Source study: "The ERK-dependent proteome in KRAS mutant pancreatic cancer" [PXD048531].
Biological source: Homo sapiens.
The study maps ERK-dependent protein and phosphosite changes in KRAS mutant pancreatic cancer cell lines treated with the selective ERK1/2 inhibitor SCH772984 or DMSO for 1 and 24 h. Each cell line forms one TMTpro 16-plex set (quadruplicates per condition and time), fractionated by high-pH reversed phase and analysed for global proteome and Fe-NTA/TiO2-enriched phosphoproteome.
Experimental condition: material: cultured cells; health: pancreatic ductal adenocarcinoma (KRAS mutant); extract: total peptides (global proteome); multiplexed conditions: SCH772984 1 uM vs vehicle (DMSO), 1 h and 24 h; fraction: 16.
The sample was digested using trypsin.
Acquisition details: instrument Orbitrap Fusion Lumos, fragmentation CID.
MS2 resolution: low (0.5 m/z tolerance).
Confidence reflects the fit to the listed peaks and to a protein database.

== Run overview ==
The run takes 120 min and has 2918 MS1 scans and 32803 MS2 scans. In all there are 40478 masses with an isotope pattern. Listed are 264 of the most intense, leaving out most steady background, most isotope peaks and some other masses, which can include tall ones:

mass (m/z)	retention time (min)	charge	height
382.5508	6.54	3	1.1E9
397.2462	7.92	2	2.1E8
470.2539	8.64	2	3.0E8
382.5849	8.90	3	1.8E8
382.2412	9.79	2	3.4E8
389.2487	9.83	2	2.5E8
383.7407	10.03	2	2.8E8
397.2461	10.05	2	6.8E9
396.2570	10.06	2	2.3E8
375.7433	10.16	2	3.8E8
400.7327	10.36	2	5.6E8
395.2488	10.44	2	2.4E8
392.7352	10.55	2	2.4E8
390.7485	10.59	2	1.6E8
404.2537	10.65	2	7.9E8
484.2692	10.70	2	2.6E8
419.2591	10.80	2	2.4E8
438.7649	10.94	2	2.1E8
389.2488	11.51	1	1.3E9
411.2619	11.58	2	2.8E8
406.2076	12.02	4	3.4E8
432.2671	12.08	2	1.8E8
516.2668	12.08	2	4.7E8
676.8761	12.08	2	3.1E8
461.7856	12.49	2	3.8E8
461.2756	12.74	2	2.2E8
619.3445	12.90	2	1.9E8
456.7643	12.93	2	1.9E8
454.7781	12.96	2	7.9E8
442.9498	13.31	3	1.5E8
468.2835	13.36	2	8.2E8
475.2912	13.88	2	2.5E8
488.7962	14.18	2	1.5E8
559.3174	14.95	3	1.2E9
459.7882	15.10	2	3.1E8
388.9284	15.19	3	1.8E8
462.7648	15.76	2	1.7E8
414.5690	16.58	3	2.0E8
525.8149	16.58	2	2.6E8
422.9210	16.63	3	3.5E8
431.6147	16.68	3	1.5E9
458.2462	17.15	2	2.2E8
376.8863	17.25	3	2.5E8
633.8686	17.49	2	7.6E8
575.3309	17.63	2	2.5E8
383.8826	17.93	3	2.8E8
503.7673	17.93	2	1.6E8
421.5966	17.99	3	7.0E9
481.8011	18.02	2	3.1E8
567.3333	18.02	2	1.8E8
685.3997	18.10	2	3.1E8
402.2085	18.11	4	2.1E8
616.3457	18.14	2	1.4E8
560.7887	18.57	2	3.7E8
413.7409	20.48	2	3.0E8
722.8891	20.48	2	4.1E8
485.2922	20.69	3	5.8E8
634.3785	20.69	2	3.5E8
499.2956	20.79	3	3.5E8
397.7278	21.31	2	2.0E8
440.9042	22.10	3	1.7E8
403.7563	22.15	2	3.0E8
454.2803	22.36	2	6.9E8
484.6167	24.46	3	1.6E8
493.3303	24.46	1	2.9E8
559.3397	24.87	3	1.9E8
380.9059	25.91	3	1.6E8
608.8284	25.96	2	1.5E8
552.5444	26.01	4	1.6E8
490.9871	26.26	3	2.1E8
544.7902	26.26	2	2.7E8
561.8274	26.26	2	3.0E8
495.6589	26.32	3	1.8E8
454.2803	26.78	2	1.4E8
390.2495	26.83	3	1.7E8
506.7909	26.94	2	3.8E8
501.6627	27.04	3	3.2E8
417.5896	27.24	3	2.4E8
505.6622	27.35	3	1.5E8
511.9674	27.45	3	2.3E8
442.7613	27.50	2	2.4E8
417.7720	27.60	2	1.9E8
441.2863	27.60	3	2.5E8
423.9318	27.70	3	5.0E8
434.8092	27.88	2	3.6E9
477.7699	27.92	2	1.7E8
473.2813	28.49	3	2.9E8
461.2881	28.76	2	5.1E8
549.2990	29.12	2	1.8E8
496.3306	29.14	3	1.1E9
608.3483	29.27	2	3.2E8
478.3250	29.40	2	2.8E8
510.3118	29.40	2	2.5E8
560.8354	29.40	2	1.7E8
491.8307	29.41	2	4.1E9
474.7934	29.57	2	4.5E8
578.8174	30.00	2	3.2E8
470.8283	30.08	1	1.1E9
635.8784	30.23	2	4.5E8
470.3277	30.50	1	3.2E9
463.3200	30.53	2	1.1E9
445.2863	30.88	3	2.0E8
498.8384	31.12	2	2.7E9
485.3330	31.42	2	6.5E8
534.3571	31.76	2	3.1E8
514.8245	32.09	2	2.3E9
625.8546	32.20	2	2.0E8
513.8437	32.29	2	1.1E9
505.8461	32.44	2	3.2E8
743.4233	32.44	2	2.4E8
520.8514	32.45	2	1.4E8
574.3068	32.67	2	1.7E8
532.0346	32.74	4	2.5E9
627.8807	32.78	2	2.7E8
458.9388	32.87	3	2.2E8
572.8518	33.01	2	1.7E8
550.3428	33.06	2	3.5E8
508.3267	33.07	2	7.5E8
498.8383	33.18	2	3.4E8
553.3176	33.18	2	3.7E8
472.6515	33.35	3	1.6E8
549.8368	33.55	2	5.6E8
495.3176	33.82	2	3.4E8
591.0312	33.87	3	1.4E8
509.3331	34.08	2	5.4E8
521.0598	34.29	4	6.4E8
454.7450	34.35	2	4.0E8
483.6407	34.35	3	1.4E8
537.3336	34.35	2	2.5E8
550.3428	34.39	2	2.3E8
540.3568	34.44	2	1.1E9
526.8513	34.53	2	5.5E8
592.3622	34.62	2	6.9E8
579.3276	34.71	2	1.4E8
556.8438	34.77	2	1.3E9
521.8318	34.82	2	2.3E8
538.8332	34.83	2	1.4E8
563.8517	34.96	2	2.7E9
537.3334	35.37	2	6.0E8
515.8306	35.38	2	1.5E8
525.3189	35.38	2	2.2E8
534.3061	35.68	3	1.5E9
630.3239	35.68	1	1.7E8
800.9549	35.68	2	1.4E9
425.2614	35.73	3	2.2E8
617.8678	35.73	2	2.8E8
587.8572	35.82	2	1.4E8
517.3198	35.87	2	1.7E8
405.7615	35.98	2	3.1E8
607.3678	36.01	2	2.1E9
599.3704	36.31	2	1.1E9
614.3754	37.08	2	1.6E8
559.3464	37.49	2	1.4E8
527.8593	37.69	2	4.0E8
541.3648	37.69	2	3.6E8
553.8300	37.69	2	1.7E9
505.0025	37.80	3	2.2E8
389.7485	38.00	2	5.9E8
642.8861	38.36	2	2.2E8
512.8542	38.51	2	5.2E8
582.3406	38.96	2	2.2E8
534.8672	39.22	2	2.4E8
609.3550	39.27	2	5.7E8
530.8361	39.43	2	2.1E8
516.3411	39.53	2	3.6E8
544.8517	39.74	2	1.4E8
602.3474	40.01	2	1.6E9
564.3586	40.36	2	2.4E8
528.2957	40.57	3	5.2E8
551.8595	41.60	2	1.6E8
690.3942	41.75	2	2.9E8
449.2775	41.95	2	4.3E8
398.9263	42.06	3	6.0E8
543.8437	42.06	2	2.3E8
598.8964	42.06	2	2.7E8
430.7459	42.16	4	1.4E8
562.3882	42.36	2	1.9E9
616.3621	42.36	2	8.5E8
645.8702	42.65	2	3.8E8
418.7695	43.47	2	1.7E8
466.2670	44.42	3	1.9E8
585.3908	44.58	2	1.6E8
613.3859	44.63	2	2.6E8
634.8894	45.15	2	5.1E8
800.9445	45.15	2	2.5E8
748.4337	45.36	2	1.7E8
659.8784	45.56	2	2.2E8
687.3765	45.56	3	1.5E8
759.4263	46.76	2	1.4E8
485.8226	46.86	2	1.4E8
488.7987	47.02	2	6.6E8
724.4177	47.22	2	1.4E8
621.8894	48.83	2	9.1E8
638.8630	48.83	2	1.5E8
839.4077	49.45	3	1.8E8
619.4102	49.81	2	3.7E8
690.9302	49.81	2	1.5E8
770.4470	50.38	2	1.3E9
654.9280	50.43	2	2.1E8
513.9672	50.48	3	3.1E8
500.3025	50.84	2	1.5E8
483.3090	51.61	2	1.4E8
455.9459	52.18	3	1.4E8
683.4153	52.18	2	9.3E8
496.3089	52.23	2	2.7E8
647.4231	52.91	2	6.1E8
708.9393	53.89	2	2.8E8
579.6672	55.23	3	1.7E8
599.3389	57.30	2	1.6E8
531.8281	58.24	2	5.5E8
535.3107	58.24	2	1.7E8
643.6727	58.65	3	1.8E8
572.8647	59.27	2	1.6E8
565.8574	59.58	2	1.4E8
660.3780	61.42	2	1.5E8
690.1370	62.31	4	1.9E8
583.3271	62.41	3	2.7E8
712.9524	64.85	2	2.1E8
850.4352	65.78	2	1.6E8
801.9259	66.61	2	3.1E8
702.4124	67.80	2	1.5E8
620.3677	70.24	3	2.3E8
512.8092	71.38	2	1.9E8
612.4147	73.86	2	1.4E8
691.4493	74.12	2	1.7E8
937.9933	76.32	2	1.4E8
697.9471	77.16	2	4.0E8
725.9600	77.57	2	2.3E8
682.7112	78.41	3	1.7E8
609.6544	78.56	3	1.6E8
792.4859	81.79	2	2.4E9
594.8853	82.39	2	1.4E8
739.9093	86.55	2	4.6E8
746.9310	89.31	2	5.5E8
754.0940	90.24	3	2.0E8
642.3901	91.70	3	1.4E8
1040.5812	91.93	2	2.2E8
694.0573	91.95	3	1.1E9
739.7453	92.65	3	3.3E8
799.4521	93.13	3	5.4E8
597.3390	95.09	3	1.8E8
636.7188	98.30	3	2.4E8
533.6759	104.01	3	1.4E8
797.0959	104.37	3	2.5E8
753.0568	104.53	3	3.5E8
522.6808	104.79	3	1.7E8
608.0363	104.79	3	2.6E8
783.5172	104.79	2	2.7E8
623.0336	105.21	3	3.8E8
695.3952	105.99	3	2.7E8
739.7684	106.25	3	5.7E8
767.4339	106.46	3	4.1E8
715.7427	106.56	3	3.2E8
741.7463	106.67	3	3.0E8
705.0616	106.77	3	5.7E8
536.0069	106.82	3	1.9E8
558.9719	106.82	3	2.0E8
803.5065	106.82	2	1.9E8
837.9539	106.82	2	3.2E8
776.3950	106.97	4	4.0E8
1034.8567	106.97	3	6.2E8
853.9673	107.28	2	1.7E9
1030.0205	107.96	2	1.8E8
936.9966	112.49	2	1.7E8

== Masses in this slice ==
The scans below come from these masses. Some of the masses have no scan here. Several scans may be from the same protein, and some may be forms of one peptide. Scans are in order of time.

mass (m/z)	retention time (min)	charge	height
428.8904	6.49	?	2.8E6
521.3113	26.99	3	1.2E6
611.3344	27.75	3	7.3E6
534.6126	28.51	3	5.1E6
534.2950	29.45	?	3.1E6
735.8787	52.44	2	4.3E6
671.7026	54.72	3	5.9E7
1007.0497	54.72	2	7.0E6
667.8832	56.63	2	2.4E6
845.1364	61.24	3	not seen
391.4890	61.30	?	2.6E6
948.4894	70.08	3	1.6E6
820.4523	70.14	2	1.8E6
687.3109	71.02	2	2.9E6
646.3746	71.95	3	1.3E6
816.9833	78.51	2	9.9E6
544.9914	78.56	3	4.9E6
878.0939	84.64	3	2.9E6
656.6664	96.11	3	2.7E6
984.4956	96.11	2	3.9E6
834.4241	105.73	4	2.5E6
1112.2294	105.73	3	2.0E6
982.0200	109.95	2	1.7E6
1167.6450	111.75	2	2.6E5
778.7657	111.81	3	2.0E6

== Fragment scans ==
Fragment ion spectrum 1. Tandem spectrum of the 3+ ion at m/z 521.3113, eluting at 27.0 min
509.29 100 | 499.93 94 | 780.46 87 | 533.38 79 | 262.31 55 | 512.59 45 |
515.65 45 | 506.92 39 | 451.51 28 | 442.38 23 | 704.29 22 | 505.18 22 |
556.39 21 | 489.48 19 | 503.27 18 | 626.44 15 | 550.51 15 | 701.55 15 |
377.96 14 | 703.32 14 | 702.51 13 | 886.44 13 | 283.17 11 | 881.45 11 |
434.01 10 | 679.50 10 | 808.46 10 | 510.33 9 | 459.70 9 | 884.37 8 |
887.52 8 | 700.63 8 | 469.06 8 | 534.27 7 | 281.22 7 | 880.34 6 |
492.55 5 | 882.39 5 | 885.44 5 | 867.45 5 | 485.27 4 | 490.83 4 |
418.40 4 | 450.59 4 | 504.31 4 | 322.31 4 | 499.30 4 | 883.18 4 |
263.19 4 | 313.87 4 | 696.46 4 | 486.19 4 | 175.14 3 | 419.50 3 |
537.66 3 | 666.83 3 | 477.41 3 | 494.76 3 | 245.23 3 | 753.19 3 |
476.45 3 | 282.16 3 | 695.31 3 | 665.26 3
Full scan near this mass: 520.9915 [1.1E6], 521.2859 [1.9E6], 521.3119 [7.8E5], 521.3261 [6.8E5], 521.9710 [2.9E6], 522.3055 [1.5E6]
Ions assigned: 451.51 y1 +K(tmtpro), 550.51 y2 +V, 679.50 y3 +E, 808.46 y4 +E, 469.06 y5^2 +Q, 537.66 y6^2 +H, 489.48 b2 +(tmtpro)-AI, 626.44 b3 +H, 377.96 b4^2 +Q, 442.38 b5^2 +E, 506.92 b6^2 +E, 556.39 b7^2 +V, 515.65 p-18^3
ID: (tmtpro)-AIHQEEVK(tmtpro) (prob. 0.99)
Protein: GRIP and coiled-coil domain-containing protein 2 (GCC2, Q8IWJ2)

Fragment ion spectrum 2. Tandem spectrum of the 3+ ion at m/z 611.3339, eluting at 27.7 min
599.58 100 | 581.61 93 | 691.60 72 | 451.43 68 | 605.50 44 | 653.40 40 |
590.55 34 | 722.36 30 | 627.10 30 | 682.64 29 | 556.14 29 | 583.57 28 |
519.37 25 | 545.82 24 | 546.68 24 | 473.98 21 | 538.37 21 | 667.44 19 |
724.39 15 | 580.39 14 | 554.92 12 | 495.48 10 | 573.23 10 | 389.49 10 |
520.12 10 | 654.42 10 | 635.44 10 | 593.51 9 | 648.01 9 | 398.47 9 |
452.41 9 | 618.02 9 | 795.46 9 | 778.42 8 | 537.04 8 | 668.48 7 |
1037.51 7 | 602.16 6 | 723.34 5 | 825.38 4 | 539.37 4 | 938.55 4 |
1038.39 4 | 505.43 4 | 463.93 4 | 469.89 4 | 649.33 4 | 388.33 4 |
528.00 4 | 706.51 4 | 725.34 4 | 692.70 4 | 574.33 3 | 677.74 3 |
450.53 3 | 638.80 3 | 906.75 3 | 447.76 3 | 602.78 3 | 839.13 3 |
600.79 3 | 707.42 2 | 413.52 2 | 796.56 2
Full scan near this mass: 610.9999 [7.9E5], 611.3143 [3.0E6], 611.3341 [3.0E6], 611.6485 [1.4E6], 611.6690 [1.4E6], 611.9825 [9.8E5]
Ions assigned: 451.43 y1 +K(tmtpro), 538.37 y2 +S, 653.40 y3 +D, 724.39 y4 +A, 825.38 y5 +T, 463.93 y6^2 +T, 556.14 y8^2 +PS, 722.36 b5, 554.92 b9^2, 590.55 b10^2 +A, 648.01 b11^2 +D, 691.60 b12^2 +S, 635.44 y3-18, 706.51 y4-18, 495.48 b8-18^2, 545.82 b9-18^2, 581.61 b10-18^2, 638.80 b11-18^2, 605.50 p-18^3, 452.41 y1 isotope, 539.37 y2 isotope, 654.42 y3 isotope, 723.34 b5 isotope, 725.34 y4 isotope
ID: (tmtpro)-STTGAPSTTADSK(tmtpro) (prob. 0.99)
Protein: E3 ubiquitin-protein ligase HECTD1 (HECTD1, Q9ULT8)

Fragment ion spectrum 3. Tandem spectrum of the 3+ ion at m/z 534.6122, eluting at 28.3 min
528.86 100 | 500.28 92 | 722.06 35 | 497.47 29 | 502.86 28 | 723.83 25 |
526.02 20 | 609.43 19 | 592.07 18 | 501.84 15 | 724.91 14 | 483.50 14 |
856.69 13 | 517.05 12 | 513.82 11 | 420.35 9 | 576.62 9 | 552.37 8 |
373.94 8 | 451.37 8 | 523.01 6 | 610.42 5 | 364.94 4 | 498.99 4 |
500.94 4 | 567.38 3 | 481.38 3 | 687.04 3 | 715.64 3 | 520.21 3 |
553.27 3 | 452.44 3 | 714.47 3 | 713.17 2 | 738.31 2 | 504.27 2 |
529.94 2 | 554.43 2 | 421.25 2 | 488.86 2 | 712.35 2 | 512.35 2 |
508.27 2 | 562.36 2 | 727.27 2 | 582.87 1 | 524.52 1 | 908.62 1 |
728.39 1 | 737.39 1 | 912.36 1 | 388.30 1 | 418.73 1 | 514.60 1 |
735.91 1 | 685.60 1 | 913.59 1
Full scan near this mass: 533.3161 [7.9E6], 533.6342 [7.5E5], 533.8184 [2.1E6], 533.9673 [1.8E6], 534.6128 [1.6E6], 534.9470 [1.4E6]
Ions assigned: 451.37 y1 +K(tmtpro), 552.37 y2 +T, 609.43 y3 +G, 373.94 y4^2 +H, 592.07 y7^2 +FC(cam)E, 420.35 b1 +(tmtpro)-D, 567.38 b2 +F, 497.47 b5^2 +C(cam)EH, 526.02 b6^2 +G, 576.62 b7^2 +T, 517.05 b6-18^2, 528.86 p-18^3, 421.25 b1 isotope, 452.44 y1 isotope, 553.27 y2 isotope, 610.42 y3 isotope
ID: (tmtpro)-DFC(cam)EHGTK(tmtpro) (prob. 0.99)
Protein: E3 ubiquitin-protein ligase HECTD1 (HECTD1, Q9ULT8)

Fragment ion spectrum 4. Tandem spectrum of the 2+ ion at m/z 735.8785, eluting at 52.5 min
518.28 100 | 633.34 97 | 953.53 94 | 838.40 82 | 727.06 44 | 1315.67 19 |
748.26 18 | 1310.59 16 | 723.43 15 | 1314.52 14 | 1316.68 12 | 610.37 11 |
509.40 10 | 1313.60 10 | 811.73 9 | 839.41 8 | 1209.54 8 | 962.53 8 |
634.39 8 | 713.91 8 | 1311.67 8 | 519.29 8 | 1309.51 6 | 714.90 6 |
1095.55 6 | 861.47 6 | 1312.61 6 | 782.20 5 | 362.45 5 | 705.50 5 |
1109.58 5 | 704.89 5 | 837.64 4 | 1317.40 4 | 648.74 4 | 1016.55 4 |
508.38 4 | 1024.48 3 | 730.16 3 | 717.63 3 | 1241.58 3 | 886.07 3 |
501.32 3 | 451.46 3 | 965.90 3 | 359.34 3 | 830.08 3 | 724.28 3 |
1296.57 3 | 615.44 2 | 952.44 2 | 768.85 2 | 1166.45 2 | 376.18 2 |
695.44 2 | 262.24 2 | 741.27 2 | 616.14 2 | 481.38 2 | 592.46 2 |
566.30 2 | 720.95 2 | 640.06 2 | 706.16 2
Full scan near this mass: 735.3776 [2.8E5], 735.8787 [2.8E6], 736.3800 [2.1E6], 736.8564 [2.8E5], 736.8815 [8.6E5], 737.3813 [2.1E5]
Ions assigned: 262.24 y2 +SR, 376.18 y3 +N, 518.28 y5 +AA, 633.34 y6 +D, 748.26 y7 +N(deam), 861.47 y8 +L, 962.53 y9 +T, 1109.58 y10 +F, 509.40 b2 +(tmtpro)-GF, 610.37 b3 +T, 723.43 b4 +L, 838.40 b5 +N(deam), 953.53 b6 +D, 1024.48 b7 +A, 1095.55 b8 +A, 1209.54 b9 +N, 1296.57 b10 +S, 501.32 y5-17, 705.50 b4-18, 481.38 a2, 695.44 a4, 727.06 p-18^2, 519.29 y5 isotope, 634.39 y6 isotope, 724.28 b4 isotope, 839.41 b5 isotope
ID: (tmtpro)-GFTLN(deam)DAANSR (prob. 0.99)
Protein: Leucine-rich PPR motif-containing protein, mitochondrial (LRPPRC, P42704)

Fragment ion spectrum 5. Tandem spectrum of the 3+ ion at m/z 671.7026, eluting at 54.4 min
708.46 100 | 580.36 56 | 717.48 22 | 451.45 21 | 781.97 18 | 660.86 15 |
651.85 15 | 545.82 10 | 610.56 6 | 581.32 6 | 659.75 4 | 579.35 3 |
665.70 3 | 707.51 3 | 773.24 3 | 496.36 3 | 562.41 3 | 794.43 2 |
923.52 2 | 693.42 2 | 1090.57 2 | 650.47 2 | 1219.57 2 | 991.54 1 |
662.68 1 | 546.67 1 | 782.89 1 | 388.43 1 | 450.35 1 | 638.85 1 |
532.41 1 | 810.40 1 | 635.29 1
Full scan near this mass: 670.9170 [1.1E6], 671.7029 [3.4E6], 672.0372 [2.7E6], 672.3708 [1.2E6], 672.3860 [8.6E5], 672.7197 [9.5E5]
Ions assigned: 451.45 y1 +K(tmtpro), 580.36 y2 +E, 693.42 y3 +L, 794.43 y4 +T, 923.52 y5 +E, 635.29 b3 +(tmtpro)-C(cam)VA, 991.54 b6 +NNQ, 496.36 b6^2, 1090.57 b7 +V, 545.82 b7^2, 1219.57 b8 +E, 610.56 b8^2, 660.86 b9^2 +T, 717.48 b10^2 +L, 781.97 b11^2 +E, 562.41 y2-18, 651.85 b9-18^2, 708.46 b10-18^2, 665.70 p-18^3, 581.32 y2 isotope
ID: (tmtpro)-C(cam)VANNQVETLEK(tmtpro) (prob. 0.99)
Protein: Leucine-rich PPR motif-containing protein, mitochondrial (LRPPRC, P42704)

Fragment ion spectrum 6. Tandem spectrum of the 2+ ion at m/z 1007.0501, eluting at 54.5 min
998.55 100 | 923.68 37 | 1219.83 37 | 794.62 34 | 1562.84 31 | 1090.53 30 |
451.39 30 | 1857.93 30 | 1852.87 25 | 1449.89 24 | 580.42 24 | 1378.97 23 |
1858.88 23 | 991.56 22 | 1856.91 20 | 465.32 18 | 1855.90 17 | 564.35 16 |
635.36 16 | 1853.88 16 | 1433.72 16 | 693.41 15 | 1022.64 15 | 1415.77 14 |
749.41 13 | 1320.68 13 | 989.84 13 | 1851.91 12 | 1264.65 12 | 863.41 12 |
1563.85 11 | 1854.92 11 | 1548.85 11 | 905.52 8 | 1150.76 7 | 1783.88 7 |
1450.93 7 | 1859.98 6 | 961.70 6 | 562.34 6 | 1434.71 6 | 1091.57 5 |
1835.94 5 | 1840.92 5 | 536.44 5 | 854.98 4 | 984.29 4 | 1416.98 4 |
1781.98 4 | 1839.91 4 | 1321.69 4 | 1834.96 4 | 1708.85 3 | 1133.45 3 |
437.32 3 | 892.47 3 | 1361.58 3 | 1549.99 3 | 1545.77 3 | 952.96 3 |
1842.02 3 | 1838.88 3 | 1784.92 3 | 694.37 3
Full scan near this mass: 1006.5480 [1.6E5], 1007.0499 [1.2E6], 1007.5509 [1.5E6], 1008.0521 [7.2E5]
Same neutral mass as scan 5, at another charge and at about the same time. Recurring here: scan 5's b6, b7, b8, y1, y2, y3, y4 and y5.
Ions assigned: 451.39 y1 +K(tmtpro), 580.42 y2 +E, 693.41 y3 +L, 794.62 y4 +T, 923.68 y5 +E, 1022.64 y6 +V, 1150.76 y7 +Q, 1264.65 y8 +N, 1378.97 y9 +N, 1449.89 y10 +A, 1548.85 y11 +V, 465.32 b1 +(tmtpro)-C(cam), 564.35 b2 +V, 635.36 b3 +A, 749.41 b4 +N, 863.41 b5 +N, 991.56 b6 +Q, 1090.53 b7 +V, 1219.83 b8 +E, 1320.68 b9 +T, 1433.72 b10 +L, 1562.84 b11 +E, 562.34 y2-18, 905.52 y5-18, 1415.77 b10-18, 1545.77 b11-17, 437.32 a1, 536.44 a2, 694.37 y3 isotope, 1091.57 b7 isotope, 1321.69 b9 isotope, 1434.71 b10 isotope, 1450.93 y10 isotope, 1549.99 y11 isotope, 1563.85 b11 isotope
ID: (tmtpro)-C(cam)VANNQVETLEK(tmtpro) (prob. 0.99)
Protein: Leucine-rich PPR motif-containing protein, mitochondrial (LRPPRC, P42704)

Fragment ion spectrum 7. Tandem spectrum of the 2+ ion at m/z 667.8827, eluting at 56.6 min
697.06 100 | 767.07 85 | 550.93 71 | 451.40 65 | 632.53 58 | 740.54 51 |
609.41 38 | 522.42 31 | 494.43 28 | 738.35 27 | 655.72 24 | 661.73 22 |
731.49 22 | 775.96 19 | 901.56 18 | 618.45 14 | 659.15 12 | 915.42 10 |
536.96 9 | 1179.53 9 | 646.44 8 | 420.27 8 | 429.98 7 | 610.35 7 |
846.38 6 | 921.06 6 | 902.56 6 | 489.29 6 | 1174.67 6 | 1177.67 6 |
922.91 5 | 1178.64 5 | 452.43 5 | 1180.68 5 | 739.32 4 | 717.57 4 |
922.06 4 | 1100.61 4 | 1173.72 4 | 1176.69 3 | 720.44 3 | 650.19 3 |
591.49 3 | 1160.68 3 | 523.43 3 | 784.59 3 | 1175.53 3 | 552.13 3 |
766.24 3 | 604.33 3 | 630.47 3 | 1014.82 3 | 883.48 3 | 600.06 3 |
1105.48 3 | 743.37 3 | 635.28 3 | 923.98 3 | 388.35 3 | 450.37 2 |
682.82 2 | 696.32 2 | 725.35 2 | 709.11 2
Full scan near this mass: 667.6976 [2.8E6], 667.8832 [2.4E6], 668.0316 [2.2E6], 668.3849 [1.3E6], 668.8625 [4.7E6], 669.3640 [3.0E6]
Ions assigned: 388.35 y3 +VNR, 489.29 y4 +T, 618.45 y5 +E, 731.49 y6 +L, 915.42 y8 +AL, 420.27 b1 +(tmtpro)-D, 604.33 b3 +AL, 717.57 b4 +L, 846.38 b5 +E, 1160.68 b8 +TVN, 659.15 p-18^2
ID: (tmtpro)-DALLETVNR (prob. 0.90)
Protein: GRIP and coiled-coil domain-containing protein 2 (GCC2, Q8IWJ2)

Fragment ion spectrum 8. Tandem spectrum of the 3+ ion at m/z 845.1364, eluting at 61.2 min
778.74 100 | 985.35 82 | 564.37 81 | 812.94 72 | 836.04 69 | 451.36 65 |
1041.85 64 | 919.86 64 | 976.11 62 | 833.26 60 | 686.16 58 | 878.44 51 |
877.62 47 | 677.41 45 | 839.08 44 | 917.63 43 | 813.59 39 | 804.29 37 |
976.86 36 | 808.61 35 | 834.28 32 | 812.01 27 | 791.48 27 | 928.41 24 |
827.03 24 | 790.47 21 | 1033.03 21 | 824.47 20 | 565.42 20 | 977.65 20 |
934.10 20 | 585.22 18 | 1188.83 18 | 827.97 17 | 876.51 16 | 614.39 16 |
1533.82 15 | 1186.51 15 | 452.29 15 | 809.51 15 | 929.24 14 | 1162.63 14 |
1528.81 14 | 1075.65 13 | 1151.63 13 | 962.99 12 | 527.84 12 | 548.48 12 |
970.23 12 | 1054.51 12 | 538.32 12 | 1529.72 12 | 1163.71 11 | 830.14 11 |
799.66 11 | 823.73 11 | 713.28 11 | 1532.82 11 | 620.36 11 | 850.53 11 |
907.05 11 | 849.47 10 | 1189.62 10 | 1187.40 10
Ions assigned: 451.36 y1 +K(tmtpro), 564.37 y2 +L, 677.41 y3 +I, 849.47 y5 +AT, 1162.63 y8 +GQQ, 808.61 y12^2, 620.36 b3 +(tmtpro)-EGE, 804.29 b5 +IA, 917.63 b6 +I, 1054.51 b7 +H, 527.84 b7^2, 686.16 b10^2 +NSD, 928.41 b15^2, 985.35 b16^2 +I, 1041.85 b17^2 +L, 799.66 y12-18^2, 1151.63 b8-17, 976.11 b16-18^2, 778.74 b12^2 or y4, 839.08 p-18^3, 452.29 y1 isotope, 565.42 y2 isotope, 1163.71 y8 isotope
ID: (tmtpro)-EGEIAIHNSDGQQATILK(tmtpro) picked at isotope +1 (prob. 0.98)
Protein: E3 ubiquitin-protein ligase HECTD1 (HECTD1, Q9ULT8)

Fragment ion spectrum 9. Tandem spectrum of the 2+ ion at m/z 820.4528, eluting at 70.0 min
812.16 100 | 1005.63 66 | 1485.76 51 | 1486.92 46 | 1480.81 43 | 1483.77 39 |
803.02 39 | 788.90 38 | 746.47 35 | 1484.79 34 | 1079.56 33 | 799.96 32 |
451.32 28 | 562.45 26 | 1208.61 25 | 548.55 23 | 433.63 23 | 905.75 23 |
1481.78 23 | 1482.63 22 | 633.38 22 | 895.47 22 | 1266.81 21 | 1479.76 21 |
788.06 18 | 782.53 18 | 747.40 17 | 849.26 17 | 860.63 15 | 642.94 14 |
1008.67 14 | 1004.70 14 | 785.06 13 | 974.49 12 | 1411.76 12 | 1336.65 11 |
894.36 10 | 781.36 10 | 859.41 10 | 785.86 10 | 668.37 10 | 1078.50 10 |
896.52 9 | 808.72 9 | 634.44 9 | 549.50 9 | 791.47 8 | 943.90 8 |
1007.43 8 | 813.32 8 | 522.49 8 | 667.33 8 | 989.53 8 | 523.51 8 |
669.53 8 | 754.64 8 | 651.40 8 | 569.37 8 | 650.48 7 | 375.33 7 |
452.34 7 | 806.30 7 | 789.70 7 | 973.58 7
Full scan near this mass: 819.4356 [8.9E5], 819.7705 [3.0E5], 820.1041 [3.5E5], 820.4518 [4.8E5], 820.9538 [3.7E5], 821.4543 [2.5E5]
Ions assigned: 375.33 y3 +SLR, 667.33 y5 +YE, 781.36 y6 +N, 894.36 y7 +L, 1007.43 y8 +I, 1078.50 y9 +A, 562.45 b2 +(tmtpro)-QE, 633.38 b3 +A, 746.47 b4 +I, 859.41 b5 +L, 973.58 b6 +N, 650.48 y5-17, 989.53 y8-18, 634.44 b3 isotope, 747.40 b4 isotope
ID: (tmtpro)-QEAILNYESLR (prob. 0.99)
Protein: GRIP and coiled-coil domain-containing protein 2 (GCC2, Q8IWJ2)

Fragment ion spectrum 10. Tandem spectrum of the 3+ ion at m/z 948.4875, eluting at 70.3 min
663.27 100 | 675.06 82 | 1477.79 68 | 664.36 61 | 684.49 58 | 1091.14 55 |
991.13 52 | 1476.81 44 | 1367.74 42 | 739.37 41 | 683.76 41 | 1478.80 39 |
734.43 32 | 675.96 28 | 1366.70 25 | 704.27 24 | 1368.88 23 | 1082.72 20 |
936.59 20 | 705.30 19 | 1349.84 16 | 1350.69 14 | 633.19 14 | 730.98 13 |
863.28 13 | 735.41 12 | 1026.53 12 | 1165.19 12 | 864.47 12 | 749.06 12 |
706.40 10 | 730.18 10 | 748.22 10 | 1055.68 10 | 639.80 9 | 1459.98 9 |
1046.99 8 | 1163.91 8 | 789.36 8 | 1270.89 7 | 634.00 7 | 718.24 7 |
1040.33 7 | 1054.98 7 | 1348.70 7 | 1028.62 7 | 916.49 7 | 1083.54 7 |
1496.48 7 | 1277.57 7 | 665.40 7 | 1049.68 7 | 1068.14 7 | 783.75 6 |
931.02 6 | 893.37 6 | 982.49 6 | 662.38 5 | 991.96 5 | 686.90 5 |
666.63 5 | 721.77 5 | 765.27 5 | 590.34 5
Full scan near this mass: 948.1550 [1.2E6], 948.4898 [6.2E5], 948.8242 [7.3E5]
Ions assigned: 663.27 y3 +PDK(tmtpro), 734.43 y4 +A, 863.28 y5 +E, 1026.53 y6 +Y, 1366.70 y9 +PDQ, 748.22 y10^2 +Q, 783.75 y11^2 +A, 590.34 b3 +(tmtpro)-TLA, 789.36 b5 +QA, 936.59 b6 +M(ox), 1049.68 b7 +L, 1349.84 b10 +NN(deam)A, 1477.79 b11 +Q, 739.37 b11^2, 991.13 b15^2, 1055.68 b16^2 +E, 1091.14 b17^2 +A, 1348.70 y9-18, 735.41 y4 isotope, 1350.69 b10 isotope, 1478.80 b11 isotope
ID: (tmtpro)-TLAQAM(ox)LNN(deam)AQPDQYEAPDK(tmtpro) (prob. 0.45); (tmtpro)-TLAQAM(ox)LN(deam)NAQPDQYEAPDK(tmtpro) (prob. 0.30); (tmtpro)-TLAQAM(ox)LNNAQ(deam)PDQYEAPDK(tmtpro) (prob. 0.10); (tmtpro)-TLAQAM(ox)LNNAQPDQ(deam)YEAPDK(tmtpro) (prob. 0.10)
The fragments leave the site open.
Protein: Transportin-1 (TNPO1, Q92973)

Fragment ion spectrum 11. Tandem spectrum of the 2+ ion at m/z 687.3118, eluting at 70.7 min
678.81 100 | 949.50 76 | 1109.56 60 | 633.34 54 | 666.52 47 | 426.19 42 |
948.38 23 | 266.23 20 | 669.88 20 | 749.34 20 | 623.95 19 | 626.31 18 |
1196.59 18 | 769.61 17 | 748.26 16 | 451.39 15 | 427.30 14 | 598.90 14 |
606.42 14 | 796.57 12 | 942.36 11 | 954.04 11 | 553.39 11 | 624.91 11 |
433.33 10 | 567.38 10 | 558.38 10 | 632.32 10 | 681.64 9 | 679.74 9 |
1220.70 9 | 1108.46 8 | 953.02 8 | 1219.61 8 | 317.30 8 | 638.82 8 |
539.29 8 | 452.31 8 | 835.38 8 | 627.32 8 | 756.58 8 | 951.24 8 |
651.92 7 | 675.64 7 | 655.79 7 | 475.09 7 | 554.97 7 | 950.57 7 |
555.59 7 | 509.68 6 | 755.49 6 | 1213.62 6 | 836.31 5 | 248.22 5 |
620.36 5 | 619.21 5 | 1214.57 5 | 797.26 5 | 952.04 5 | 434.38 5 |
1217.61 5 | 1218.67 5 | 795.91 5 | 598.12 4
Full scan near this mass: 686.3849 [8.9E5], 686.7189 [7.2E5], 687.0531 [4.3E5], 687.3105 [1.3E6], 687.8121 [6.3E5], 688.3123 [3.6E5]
Ions assigned: 266.23 y2 +SC(cam), 426.19 y3 +C(cam), 539.29 y4 +L, 626.31 y5 +S, 755.49 y6 +E, 433.33 b1 +(tmtpro)-Q, 619.21 b2 +W, 748.26 b3 +E, 835.38 b4 +S, 948.38 b5 +L, 1108.46 b6 +C(cam), 248.22 y2-18, 427.30 y3 isotope, 627.32 y5 isotope
ID: (tmtpro)-QWESLC(cam)SC(cam) (prob. 0.99)
Protein: Zinc finger C3HC-type protein 1 (ZC3HC1, Q86WB0)

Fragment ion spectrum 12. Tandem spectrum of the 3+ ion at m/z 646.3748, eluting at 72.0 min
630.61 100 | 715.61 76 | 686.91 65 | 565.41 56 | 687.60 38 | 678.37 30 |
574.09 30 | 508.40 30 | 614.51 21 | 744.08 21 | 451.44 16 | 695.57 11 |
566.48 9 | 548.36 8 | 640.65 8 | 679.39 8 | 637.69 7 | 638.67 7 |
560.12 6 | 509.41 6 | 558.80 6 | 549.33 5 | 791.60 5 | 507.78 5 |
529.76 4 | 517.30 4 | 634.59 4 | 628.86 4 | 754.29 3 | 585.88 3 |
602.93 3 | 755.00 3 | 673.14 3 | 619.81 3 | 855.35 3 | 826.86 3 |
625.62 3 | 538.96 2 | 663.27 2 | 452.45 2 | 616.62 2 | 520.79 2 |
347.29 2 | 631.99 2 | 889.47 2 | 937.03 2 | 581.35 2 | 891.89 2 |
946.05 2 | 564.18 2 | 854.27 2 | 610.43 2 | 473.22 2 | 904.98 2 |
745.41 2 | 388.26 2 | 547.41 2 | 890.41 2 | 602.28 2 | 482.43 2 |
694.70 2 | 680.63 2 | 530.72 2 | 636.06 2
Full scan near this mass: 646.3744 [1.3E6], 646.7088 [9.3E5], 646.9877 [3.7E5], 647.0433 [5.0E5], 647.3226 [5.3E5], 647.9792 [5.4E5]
Ions assigned: 451.44 y1 +K(tmtpro), 508.40 y2 +G, 565.41 y3 +G, 678.37 y4 +I, 791.60 y5 +I, 574.09 b8^2, 630.61 b9^2 +I, 686.91 b10^2 +I, 715.61 b11^2 +G, 744.08 b12^2 +G, 548.36 y3-17, 452.45 y1 isotope, 509.41 y2 isotope, 566.48 y3 isotope, 679.39 y4 isotope
ID: (tmtpro)-NHDFSAGLIIGGK(tmtpro) (prob. 0.95)
Protein: Probable ATP-dependent RNA helicase DDX10 (DDX10, Q13206)

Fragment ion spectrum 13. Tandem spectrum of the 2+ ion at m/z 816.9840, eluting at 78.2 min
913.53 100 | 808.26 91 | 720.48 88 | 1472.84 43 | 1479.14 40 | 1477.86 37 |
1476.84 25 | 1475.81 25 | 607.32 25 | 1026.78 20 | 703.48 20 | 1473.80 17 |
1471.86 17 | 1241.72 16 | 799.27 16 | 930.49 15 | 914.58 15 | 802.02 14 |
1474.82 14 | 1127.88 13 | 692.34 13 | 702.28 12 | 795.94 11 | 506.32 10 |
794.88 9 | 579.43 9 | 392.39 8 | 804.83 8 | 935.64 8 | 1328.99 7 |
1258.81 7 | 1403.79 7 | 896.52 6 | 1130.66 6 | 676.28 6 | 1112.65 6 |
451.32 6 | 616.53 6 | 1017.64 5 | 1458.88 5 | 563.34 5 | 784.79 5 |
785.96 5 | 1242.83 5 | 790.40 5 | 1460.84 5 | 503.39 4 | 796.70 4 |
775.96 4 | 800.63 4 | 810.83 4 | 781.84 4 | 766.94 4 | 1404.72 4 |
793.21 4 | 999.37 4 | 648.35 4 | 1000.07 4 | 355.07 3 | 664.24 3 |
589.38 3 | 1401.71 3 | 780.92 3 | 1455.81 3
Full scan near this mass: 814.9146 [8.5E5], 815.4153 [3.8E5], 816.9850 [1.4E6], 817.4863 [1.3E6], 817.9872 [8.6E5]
Ions assigned: 503.39 y4, 616.53 y5 +L, 703.48 y6 +S, 913.53 y8 +PI, 1026.78 y9 +L, 1127.88 y10 +T, 1241.72 y11 +N, 392.39 b1 +(tmtpro)-S, 506.32 b2 +N, 607.32 b3 +T, 720.48 b4 +L, 930.49 b6 +PI, 1017.64 b7 +S, 1130.66 b8 +L, 1258.81 b9 +Q, 1458.88 b11 +SI, 896.52 y8-17, 589.38 b3-18, 1112.65 b8-18, 579.43 a3, 692.34 a4, 808.26 p-18^2, 914.58 y8 isotope, 1242.83 y11 isotope
ID: (tmtpro)-SNTLPISLQSIR (prob. 0.99)
Protein: Leucine-rich PPR motif-containing protein, mitochondrial (LRPPRC, P42704)

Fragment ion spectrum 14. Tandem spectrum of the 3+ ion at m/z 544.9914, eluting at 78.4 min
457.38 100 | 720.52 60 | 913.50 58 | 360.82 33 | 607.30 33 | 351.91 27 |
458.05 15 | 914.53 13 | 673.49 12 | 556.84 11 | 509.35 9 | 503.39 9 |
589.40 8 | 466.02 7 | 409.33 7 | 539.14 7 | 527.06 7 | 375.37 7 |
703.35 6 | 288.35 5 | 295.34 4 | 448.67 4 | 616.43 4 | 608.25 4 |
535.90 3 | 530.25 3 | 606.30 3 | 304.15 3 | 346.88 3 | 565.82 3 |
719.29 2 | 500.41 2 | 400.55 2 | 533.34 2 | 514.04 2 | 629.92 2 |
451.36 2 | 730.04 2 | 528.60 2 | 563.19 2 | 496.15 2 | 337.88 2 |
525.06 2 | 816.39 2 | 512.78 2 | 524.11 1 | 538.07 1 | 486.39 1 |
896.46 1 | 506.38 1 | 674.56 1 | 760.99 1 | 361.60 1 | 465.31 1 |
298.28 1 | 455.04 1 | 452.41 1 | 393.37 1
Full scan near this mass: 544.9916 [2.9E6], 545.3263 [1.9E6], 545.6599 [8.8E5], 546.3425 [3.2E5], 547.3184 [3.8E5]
Same neutral mass as scan 13, at another charge and at about the same time. Recurring here: that scan's b3, b4, y4, y5 and y8.
Ions assigned: 288.35 y2 +IR, 375.37 y3 +S, 503.39 y4 +Q, 616.43 y5 +L, 913.50 y8 +PIS, 457.38 y8^2, 607.30 b3 +(tmtpro)-SNT, 720.52 b4 +L, 360.82 b4^2, 466.02 b6^2 +PI, 509.35 b7^2 +S, 565.82 b8^2 +L, 673.49 b10^2 +QS, 589.40 b3-18, 500.41 b7-18^2, 556.84 b8-18^2, 608.25 b3 isotope, 914.53 y8 isotope
ID: (tmtpro)-SNTLPISLQSIR (prob. 0.99)
Protein: Leucine-rich PPR motif-containing protein, mitochondrial (LRPPRC, P42704)

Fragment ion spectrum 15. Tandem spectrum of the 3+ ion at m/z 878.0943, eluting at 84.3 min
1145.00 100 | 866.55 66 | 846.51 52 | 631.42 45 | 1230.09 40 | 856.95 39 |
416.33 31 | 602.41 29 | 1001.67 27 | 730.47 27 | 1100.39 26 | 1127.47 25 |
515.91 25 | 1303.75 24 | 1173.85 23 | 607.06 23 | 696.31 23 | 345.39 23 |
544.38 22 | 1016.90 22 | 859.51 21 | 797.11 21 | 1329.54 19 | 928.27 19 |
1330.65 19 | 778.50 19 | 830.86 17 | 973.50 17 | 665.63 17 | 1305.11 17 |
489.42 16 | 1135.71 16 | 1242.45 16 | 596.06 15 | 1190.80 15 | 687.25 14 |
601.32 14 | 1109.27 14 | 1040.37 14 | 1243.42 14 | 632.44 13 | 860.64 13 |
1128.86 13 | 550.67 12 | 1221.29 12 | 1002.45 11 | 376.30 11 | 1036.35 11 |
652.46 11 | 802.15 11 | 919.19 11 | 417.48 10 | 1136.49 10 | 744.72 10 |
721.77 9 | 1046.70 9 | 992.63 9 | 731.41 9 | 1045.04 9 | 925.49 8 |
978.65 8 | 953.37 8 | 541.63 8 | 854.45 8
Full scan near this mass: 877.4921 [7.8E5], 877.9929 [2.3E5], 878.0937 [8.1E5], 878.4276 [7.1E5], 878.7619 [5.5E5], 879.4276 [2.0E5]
Ions assigned: 345.39 y3 +GLR, 416.33 y4 +A, 544.38 y5 +Q, 631.42 y6 +S, 778.50 y7 +F, 925.49 y8 +M(ox), 1040.37 y9 +D, 1127.47 y10 +S, 1329.54 y12 +SD, 665.63 y12^2, 721.77 y13^2 +L, 802.15 y14^2 +C(cam), 376.30 b1 +(tmtpro)-A, 489.42 b2 +I, 602.41 b3 +L, 730.47 b4 +Q, 859.51 b5 +E, 973.50 b6 +N, 1303.75 b9 +GC(cam)L, 797.11 b12^2 +SDS, 854.45 b13^2 +D, 928.27 b14^2 +M(ox), 1001.67 b15^2 +F, 1045.04 b16^2 +S, 1109.27 b17^2 +Q, 1145.00 b18^2 +A, 919.19 b14-18^2, 992.63 b15-18^2, 1135.71 b18-18^2, 417.48 y4 isotope, 632.44 y6 isotope, 731.41 b4 isotope, 860.64 b5 isotope, 1330.65 y12 isotope
ID: (tmtpro)-AILQENGC(cam)LSDSDM(ox)FSQAGLR (prob. 0.99)
Protein: Leucine-rich PPR motif-containing protein, mitochondrial (LRPPRC, P42704)

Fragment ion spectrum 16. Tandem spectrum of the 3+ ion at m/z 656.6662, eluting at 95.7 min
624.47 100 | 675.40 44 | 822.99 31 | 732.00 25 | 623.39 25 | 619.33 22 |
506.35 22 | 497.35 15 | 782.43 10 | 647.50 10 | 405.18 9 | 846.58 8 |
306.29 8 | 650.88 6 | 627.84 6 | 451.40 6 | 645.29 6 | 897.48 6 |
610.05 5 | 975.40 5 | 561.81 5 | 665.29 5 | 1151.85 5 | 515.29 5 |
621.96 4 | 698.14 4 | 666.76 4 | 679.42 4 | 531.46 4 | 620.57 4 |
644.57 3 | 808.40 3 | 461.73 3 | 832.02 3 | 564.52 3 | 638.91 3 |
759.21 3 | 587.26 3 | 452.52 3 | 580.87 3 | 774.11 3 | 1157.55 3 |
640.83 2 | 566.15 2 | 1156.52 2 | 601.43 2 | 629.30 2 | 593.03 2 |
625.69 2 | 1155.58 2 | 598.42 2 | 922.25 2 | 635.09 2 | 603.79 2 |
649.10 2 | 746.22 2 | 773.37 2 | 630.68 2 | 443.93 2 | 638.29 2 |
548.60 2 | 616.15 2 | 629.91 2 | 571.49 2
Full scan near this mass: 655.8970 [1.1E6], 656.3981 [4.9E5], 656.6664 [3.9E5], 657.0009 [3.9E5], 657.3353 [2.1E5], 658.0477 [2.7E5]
Ions assigned: 306.29 y2 +MR, 405.18 y3 +V, 506.35 y4 +T, 619.33 y5 +L, 846.58 y7 +NI, 580.87 y10^2 +NAE, 645.29 y11^2 +E, 679.42 b4, 808.40 b5 +E, 922.25 b6 +N, 497.35 b7^2 +A, 561.81 b8^2 +E, 675.40 b10^2 +NI, 732.00 b11^2 +L, 782.43 b12^2 +T, 832.02 b13^2 +V, 897.48 b14^2 +M, 822.99 b13-18^2
ID: (tmtpro)-AGDMENAENILTVMR (prob. 0.99)
Protein: Leucine-rich PPR motif-containing protein, mitochondrial (LRPPRC, P42704)

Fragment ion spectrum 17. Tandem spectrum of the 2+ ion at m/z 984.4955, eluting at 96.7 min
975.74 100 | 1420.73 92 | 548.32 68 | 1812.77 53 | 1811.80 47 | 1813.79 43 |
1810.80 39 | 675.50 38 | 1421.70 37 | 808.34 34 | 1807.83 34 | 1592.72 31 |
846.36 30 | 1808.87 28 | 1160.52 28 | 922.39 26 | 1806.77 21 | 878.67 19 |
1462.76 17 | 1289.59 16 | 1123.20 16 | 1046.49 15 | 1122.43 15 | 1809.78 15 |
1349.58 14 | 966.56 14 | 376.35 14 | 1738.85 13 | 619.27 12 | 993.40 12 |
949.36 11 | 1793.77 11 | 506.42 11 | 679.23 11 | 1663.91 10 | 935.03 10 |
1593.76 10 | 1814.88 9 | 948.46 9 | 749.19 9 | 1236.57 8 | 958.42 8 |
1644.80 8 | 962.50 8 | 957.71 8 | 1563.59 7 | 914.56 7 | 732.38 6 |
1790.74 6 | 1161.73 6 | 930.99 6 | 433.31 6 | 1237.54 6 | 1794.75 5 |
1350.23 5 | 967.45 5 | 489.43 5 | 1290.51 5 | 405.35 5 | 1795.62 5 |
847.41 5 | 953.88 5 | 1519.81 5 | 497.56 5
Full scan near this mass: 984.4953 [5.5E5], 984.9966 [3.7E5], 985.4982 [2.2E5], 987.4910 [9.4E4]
The same neutral mass as scan 16, in a different charge state. Recurring here: scan 16's b4, b5, b6, y4, y5 and y7.
Ions assigned: 506.42 y4, 619.27 y5 +L, 732.38 y6 +I, 846.36 y7 +N, 1046.49 y9 +AE, 1160.52 y10 +N, 1289.59 y11 +E, 1420.73 y12 +M, 1592.72 y14 +GD, 376.35 b1 +(tmtpro)-A, 433.31 b2 +G, 548.32 b3 +D, 679.23 b4 +M, 808.34 b5 +E, 922.39 b6 +N, 993.40 b7 +A, 1122.43 b8 +E, 1236.57 b9 +N, 1349.58 b10 +I, 1462.76 b11 +L, 1563.59 b12 +T, 1793.77 b14 +VM, 958.42 y8-17, 1644.80 b13-18, 975.74 p-18^2, 847.41 y7 isotope, 1237.54 b9 isotope, 1290.51 y11 isotope, 1421.70 y12 isotope, 1593.76 y14 isotope, 1794.75 b14 isotope
ID: (tmtpro)-AGDMENAENILTVMR (prob. 0.99)
Protein: Leucine-rich PPR motif-containing protein, mitochondrial (LRPPRC, P42704)

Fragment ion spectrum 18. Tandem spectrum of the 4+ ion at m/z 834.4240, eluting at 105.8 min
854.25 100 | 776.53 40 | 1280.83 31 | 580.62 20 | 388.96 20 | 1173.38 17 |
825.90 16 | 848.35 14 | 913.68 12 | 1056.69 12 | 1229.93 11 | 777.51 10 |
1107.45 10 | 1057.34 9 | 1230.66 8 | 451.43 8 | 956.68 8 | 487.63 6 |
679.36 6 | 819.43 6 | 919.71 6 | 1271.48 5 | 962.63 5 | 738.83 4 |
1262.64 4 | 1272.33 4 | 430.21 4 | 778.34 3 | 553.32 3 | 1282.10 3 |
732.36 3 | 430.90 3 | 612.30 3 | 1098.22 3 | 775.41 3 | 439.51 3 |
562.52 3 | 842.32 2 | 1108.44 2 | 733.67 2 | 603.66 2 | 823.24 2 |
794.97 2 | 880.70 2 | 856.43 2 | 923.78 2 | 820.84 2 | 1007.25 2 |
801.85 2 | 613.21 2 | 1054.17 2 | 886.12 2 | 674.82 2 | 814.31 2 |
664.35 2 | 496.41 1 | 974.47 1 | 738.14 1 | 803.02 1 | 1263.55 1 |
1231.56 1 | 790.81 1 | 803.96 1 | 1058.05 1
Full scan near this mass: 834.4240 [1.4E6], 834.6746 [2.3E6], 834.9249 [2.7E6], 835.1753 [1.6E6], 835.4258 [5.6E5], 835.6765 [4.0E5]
Ions assigned: 451.43 y1 +K(tmtpro), 580.62 y2 +E, 679.36 y3 +V, 776.53 y4 +P, 388.96 y4^2, 439.51 y5^2 +T, 1056.69 b16^2, 1107.45 b17^2 +T, 1229.93 b19^2 +MN, 1098.22 b17-18^2, 777.51 y4 isotope
ID: (tmtpro)-EDGPSVFGSFFLQHC(cam)VTMNTPVEK(tmtpro) (prob. 0.90)
Protein: Leucine-rich PPR motif-containing protein, mitochondrial (LRPPRC, P42704)

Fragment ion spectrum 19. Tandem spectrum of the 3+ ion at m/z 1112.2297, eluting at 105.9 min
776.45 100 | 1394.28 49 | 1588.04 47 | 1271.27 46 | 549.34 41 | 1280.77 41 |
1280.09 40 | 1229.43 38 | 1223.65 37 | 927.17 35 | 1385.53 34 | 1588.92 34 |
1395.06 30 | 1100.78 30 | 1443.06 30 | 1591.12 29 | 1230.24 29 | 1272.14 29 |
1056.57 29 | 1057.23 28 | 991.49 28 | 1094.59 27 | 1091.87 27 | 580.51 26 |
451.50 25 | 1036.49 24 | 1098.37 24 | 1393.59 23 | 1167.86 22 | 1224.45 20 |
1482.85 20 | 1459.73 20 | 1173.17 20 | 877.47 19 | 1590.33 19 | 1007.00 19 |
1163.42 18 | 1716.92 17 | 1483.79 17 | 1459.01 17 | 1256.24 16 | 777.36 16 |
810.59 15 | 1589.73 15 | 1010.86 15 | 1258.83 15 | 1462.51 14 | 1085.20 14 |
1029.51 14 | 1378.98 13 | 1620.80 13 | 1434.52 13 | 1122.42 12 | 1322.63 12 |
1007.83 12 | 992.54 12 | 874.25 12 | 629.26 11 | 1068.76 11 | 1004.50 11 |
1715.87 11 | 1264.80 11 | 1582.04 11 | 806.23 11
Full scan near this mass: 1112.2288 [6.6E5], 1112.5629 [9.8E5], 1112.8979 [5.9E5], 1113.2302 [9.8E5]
Same neutral mass as scan 18, in a different charge state and at about the same time. The peaks in common include scan 18's b16^2, b19^2, y1, y2 and y4.
Ions assigned: 451.50 y1 +K(tmtpro), 580.51 y2 +E, 776.45 y4 +PV, 877.47 y5 +T, 991.49 y6 +N, 1122.42 y7 +M, 1322.63 y9 +VT, 1482.85 y10 +C(cam), 1004.50 y14^2, 1393.59 y22^2, 549.34 b2 +(tmtpro)-ED, 1036.49 b7, 1588.04 b12, 1715.87 b13 +Q, 927.17 b14^2 +H, 1007.00 b15^2 +C(cam), 1056.57 b16^2 +V, 1229.43 b19^2 +TMN, 1280.09 b20^2 +T, 1271.27 b20-18^2, 1223.65 y8 or y18^2, 777.36 y4 isotope, 992.54 y6 isotope, 1483.79 y10 isotope, 1588.92 b12 isotope
ID: (tmtpro)-EDGPSVFGSFFLQHC(cam)VTMNTPVEK(tmtpro) (prob. 0.99)
Protein: Leucine-rich PPR motif-containing protein, mitochondrial (LRPPRC, P42704)

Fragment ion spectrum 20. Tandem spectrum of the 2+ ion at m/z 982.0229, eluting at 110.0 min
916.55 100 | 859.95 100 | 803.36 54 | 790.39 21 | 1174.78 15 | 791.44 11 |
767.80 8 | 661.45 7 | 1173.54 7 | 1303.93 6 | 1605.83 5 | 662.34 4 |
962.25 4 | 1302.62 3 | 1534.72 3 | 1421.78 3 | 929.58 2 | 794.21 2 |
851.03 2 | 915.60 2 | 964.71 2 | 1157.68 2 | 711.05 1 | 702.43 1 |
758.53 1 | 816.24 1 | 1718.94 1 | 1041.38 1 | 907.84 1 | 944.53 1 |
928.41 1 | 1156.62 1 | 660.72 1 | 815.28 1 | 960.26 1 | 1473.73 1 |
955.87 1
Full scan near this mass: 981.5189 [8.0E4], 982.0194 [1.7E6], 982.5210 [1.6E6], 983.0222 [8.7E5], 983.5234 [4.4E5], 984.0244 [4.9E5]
Ions assigned: 1173.54 y11, 1302.62 y12 +E, 661.45 b4, 790.39 b5 +E, 916.55 a7, 791.44 b5 isotope
ID: (tmtpro)-DAGIEPGPDTYLALLN (prob. 0.85)
Protein: Leucine-rich PPR motif-containing protein, mitochondrial (LRPPRC, P42704)

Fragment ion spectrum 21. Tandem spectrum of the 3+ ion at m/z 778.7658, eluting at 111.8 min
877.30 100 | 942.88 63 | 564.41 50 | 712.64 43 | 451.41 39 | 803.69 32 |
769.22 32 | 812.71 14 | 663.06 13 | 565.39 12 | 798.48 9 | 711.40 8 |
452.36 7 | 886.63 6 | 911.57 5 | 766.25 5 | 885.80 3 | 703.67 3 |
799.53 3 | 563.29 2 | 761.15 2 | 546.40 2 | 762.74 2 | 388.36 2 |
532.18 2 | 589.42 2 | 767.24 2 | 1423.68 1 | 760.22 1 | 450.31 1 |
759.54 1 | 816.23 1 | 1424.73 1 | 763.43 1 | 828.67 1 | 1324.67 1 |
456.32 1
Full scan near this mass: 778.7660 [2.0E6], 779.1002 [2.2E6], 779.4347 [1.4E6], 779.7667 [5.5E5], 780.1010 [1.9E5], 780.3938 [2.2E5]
Ions assigned: 451.41 y1 +K(tmtpro), 564.41 y2 +L, 711.40 y3 +F, 798.48 y4 +S, 911.57 y5 +L, 1324.67 b10, 663.06 b10^2, 1423.68 b11 +V, 712.64 b11^2, 769.22 b12^2 +L, 812.71 b13^2 +S, 885.80 b14^2 +F, 942.88 b15^2 +L, 546.40 y2-18, 803.69 b13-18^2, 877.30 b14-18^2, 452.36 y1 isotope, 565.39 y2 isotope, 799.53 y4 isotope, 1424.73 b11 isotope
ID: (tmtpro)-SEAAN(deam)GNLDFVLSFLK(tmtpro) (prob. 0.60); (tmtpro)-SEAANGN(deam)LDFVLSFLK(tmtpro) (prob. 0.20)
The fragments leave the site open.
Protein: Leucine-rich PPR motif-containing protein, mitochondrial (LRPPRC, P42704), if the peptide is right

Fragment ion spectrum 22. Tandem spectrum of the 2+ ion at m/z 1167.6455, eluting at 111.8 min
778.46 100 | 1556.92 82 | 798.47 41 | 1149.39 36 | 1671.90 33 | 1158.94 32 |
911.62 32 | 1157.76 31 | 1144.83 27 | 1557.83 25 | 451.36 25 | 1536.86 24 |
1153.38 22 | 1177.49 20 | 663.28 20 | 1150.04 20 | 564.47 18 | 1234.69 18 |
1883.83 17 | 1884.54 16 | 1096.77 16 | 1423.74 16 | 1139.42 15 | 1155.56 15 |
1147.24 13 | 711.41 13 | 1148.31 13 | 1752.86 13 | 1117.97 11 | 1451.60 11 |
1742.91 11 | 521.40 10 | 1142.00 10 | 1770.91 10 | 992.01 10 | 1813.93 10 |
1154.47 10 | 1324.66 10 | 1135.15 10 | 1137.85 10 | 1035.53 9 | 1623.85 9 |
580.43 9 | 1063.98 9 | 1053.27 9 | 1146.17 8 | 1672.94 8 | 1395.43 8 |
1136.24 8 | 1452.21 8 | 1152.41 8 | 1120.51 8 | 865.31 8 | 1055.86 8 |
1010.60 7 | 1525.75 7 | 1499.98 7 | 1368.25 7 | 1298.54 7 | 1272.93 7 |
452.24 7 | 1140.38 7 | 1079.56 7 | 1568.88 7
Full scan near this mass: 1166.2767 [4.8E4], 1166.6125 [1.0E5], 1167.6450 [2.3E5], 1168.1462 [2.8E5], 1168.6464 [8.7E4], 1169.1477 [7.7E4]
Ions assigned: 451.36 y1 +K(tmtpro), 564.47 y2 +L, 711.41 y3 +F, 798.47 y4 +S, 911.62 y5 +L, 1010.60 y6 +V, 1157.76 y7 +F, 1272.93 y8 +D, 1499.98 y10 +NL, 1556.92 y11 +G, 1671.90 y12 +N(deam), 1742.91 y13 +A, 1813.93 y14 +A, 521.40 b2 +(tmtpro)-SE, 663.28 b4 +AA, 778.46 b5 +N(deam), 1177.49 b9, 1324.66 b10 +F, 1423.74 b11 +V, 1536.86 b12 +L, 1623.85 b13 +S, 1770.91 b14 +F, 1752.86 b14-18, 1158.94 p-18^2, 452.24 y1 isotope, 1557.83 y11 isotope, 1672.94 y12 isotope
ID: (tmtpro)-SEAAN(deam)GNLDFVLSFLK(tmtpro) (prob. 0.99)
Protein: Leucine-rich PPR motif-containing protein, mitochondrial (LRPPRC, P42704)

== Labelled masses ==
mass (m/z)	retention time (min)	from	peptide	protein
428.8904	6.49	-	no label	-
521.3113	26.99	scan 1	(tmtpro)-AIHQEEVK(tmtpro)	GCC2
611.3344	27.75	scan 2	(tmtpro)-STTGAPSTTADSK(tmtpro)	HECTD1
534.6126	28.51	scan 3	(tmtpro)-DFC(cam)EHGTK(tmtpro)	HECTD1
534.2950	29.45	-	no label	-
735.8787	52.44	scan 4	(tmtpro)-GFTLN(deam)DAANSR	LRPPRC
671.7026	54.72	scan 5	(tmtpro)-C(cam)VANNQVETLEK(tmtpro)	LRPPRC
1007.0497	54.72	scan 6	(tmtpro)-C(cam)VANNQVETLEK(tmtpro)	LRPPRC
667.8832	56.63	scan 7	(tmtpro)-DALLETVNR	GCC2
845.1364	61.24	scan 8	(tmtpro)-EGEIAIHNSDGQQATILK(tmtpro) picked at isotope +1	HECTD1
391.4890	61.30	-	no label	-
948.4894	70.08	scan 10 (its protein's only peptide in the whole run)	(tmtpro)-TLAQAM(ox)LNN(deam)AQPDQYEAPDK(tmtpro) (site uncertain)	TNPO1 (rests on one peptide)
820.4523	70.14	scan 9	(tmtpro)-QEAILNYESLR	GCC2
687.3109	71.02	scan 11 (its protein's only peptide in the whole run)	(tmtpro)-QWESLC(cam)SC(cam)	ZC3HC1 (rests on one peptide)
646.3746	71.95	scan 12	(tmtpro)-NHDFSAGLIIGGK(tmtpro)	DDX10
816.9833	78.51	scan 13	(tmtpro)-SNTLPISLQSIR	LRPPRC
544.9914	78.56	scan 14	(tmtpro)-SNTLPISLQSIR	LRPPRC
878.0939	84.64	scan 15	(tmtpro)-AILQENGC(cam)LSDSDM(ox)FSQAGLR	LRPPRC
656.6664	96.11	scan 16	(tmtpro)-AGDMENAENILTVMR	LRPPRC
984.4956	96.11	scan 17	(tmtpro)-AGDMENAENILTVMR	LRPPRC
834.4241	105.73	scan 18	(tmtpro)-EDGPSVFGSFFLQHC(cam)VTMNTPVEK(tmtpro)	LRPPRC
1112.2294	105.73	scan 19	(tmtpro)-EDGPSVFGSFFLQHC(cam)VTMNTPVEK(tmtpro)	LRPPRC
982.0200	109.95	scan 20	(tmtpro)-DAGIEPGPDTYLALLN	LRPPRC
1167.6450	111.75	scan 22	(tmtpro)-SEAAN(deam)GNLDFVLSFLK(tmtpro)	LRPPRC
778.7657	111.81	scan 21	(tmtpro)-SEAAN(deam)GNLDFVLSFLK(tmtpro) (uncertain)	LRPPRC, if the peptide is right

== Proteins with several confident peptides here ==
- Scans 1, 7 and 9: 3 peptides of GRIP and coiled-coil domain-containing protein 2 (GCC2, Q8IWJ2). These scans cover residues 246-253, 474-484 and 531-539 of its 1684 residues.
- Scans 2, 3 and 8: 3 peptides of E3 ubiquitin-protein ligase HECTD1 (HECTD1, Q9ULT8). These scans cover residues 259-271, 765-782 and 1953-1960 of its 2610 residues.
- Scans 4, 5, 6, 13, 14, 15, 16, 17, 18, 19, 20 and 22: 8 peptides of Leucine-rich PPR motif-containing protein, mitochondrial (LRPPRC, P42704). These scans cover residues 245-275, 366-389, 493-541, 930-941 and 1099-1109 of its 1394 residues. Scan 21 may belong here too.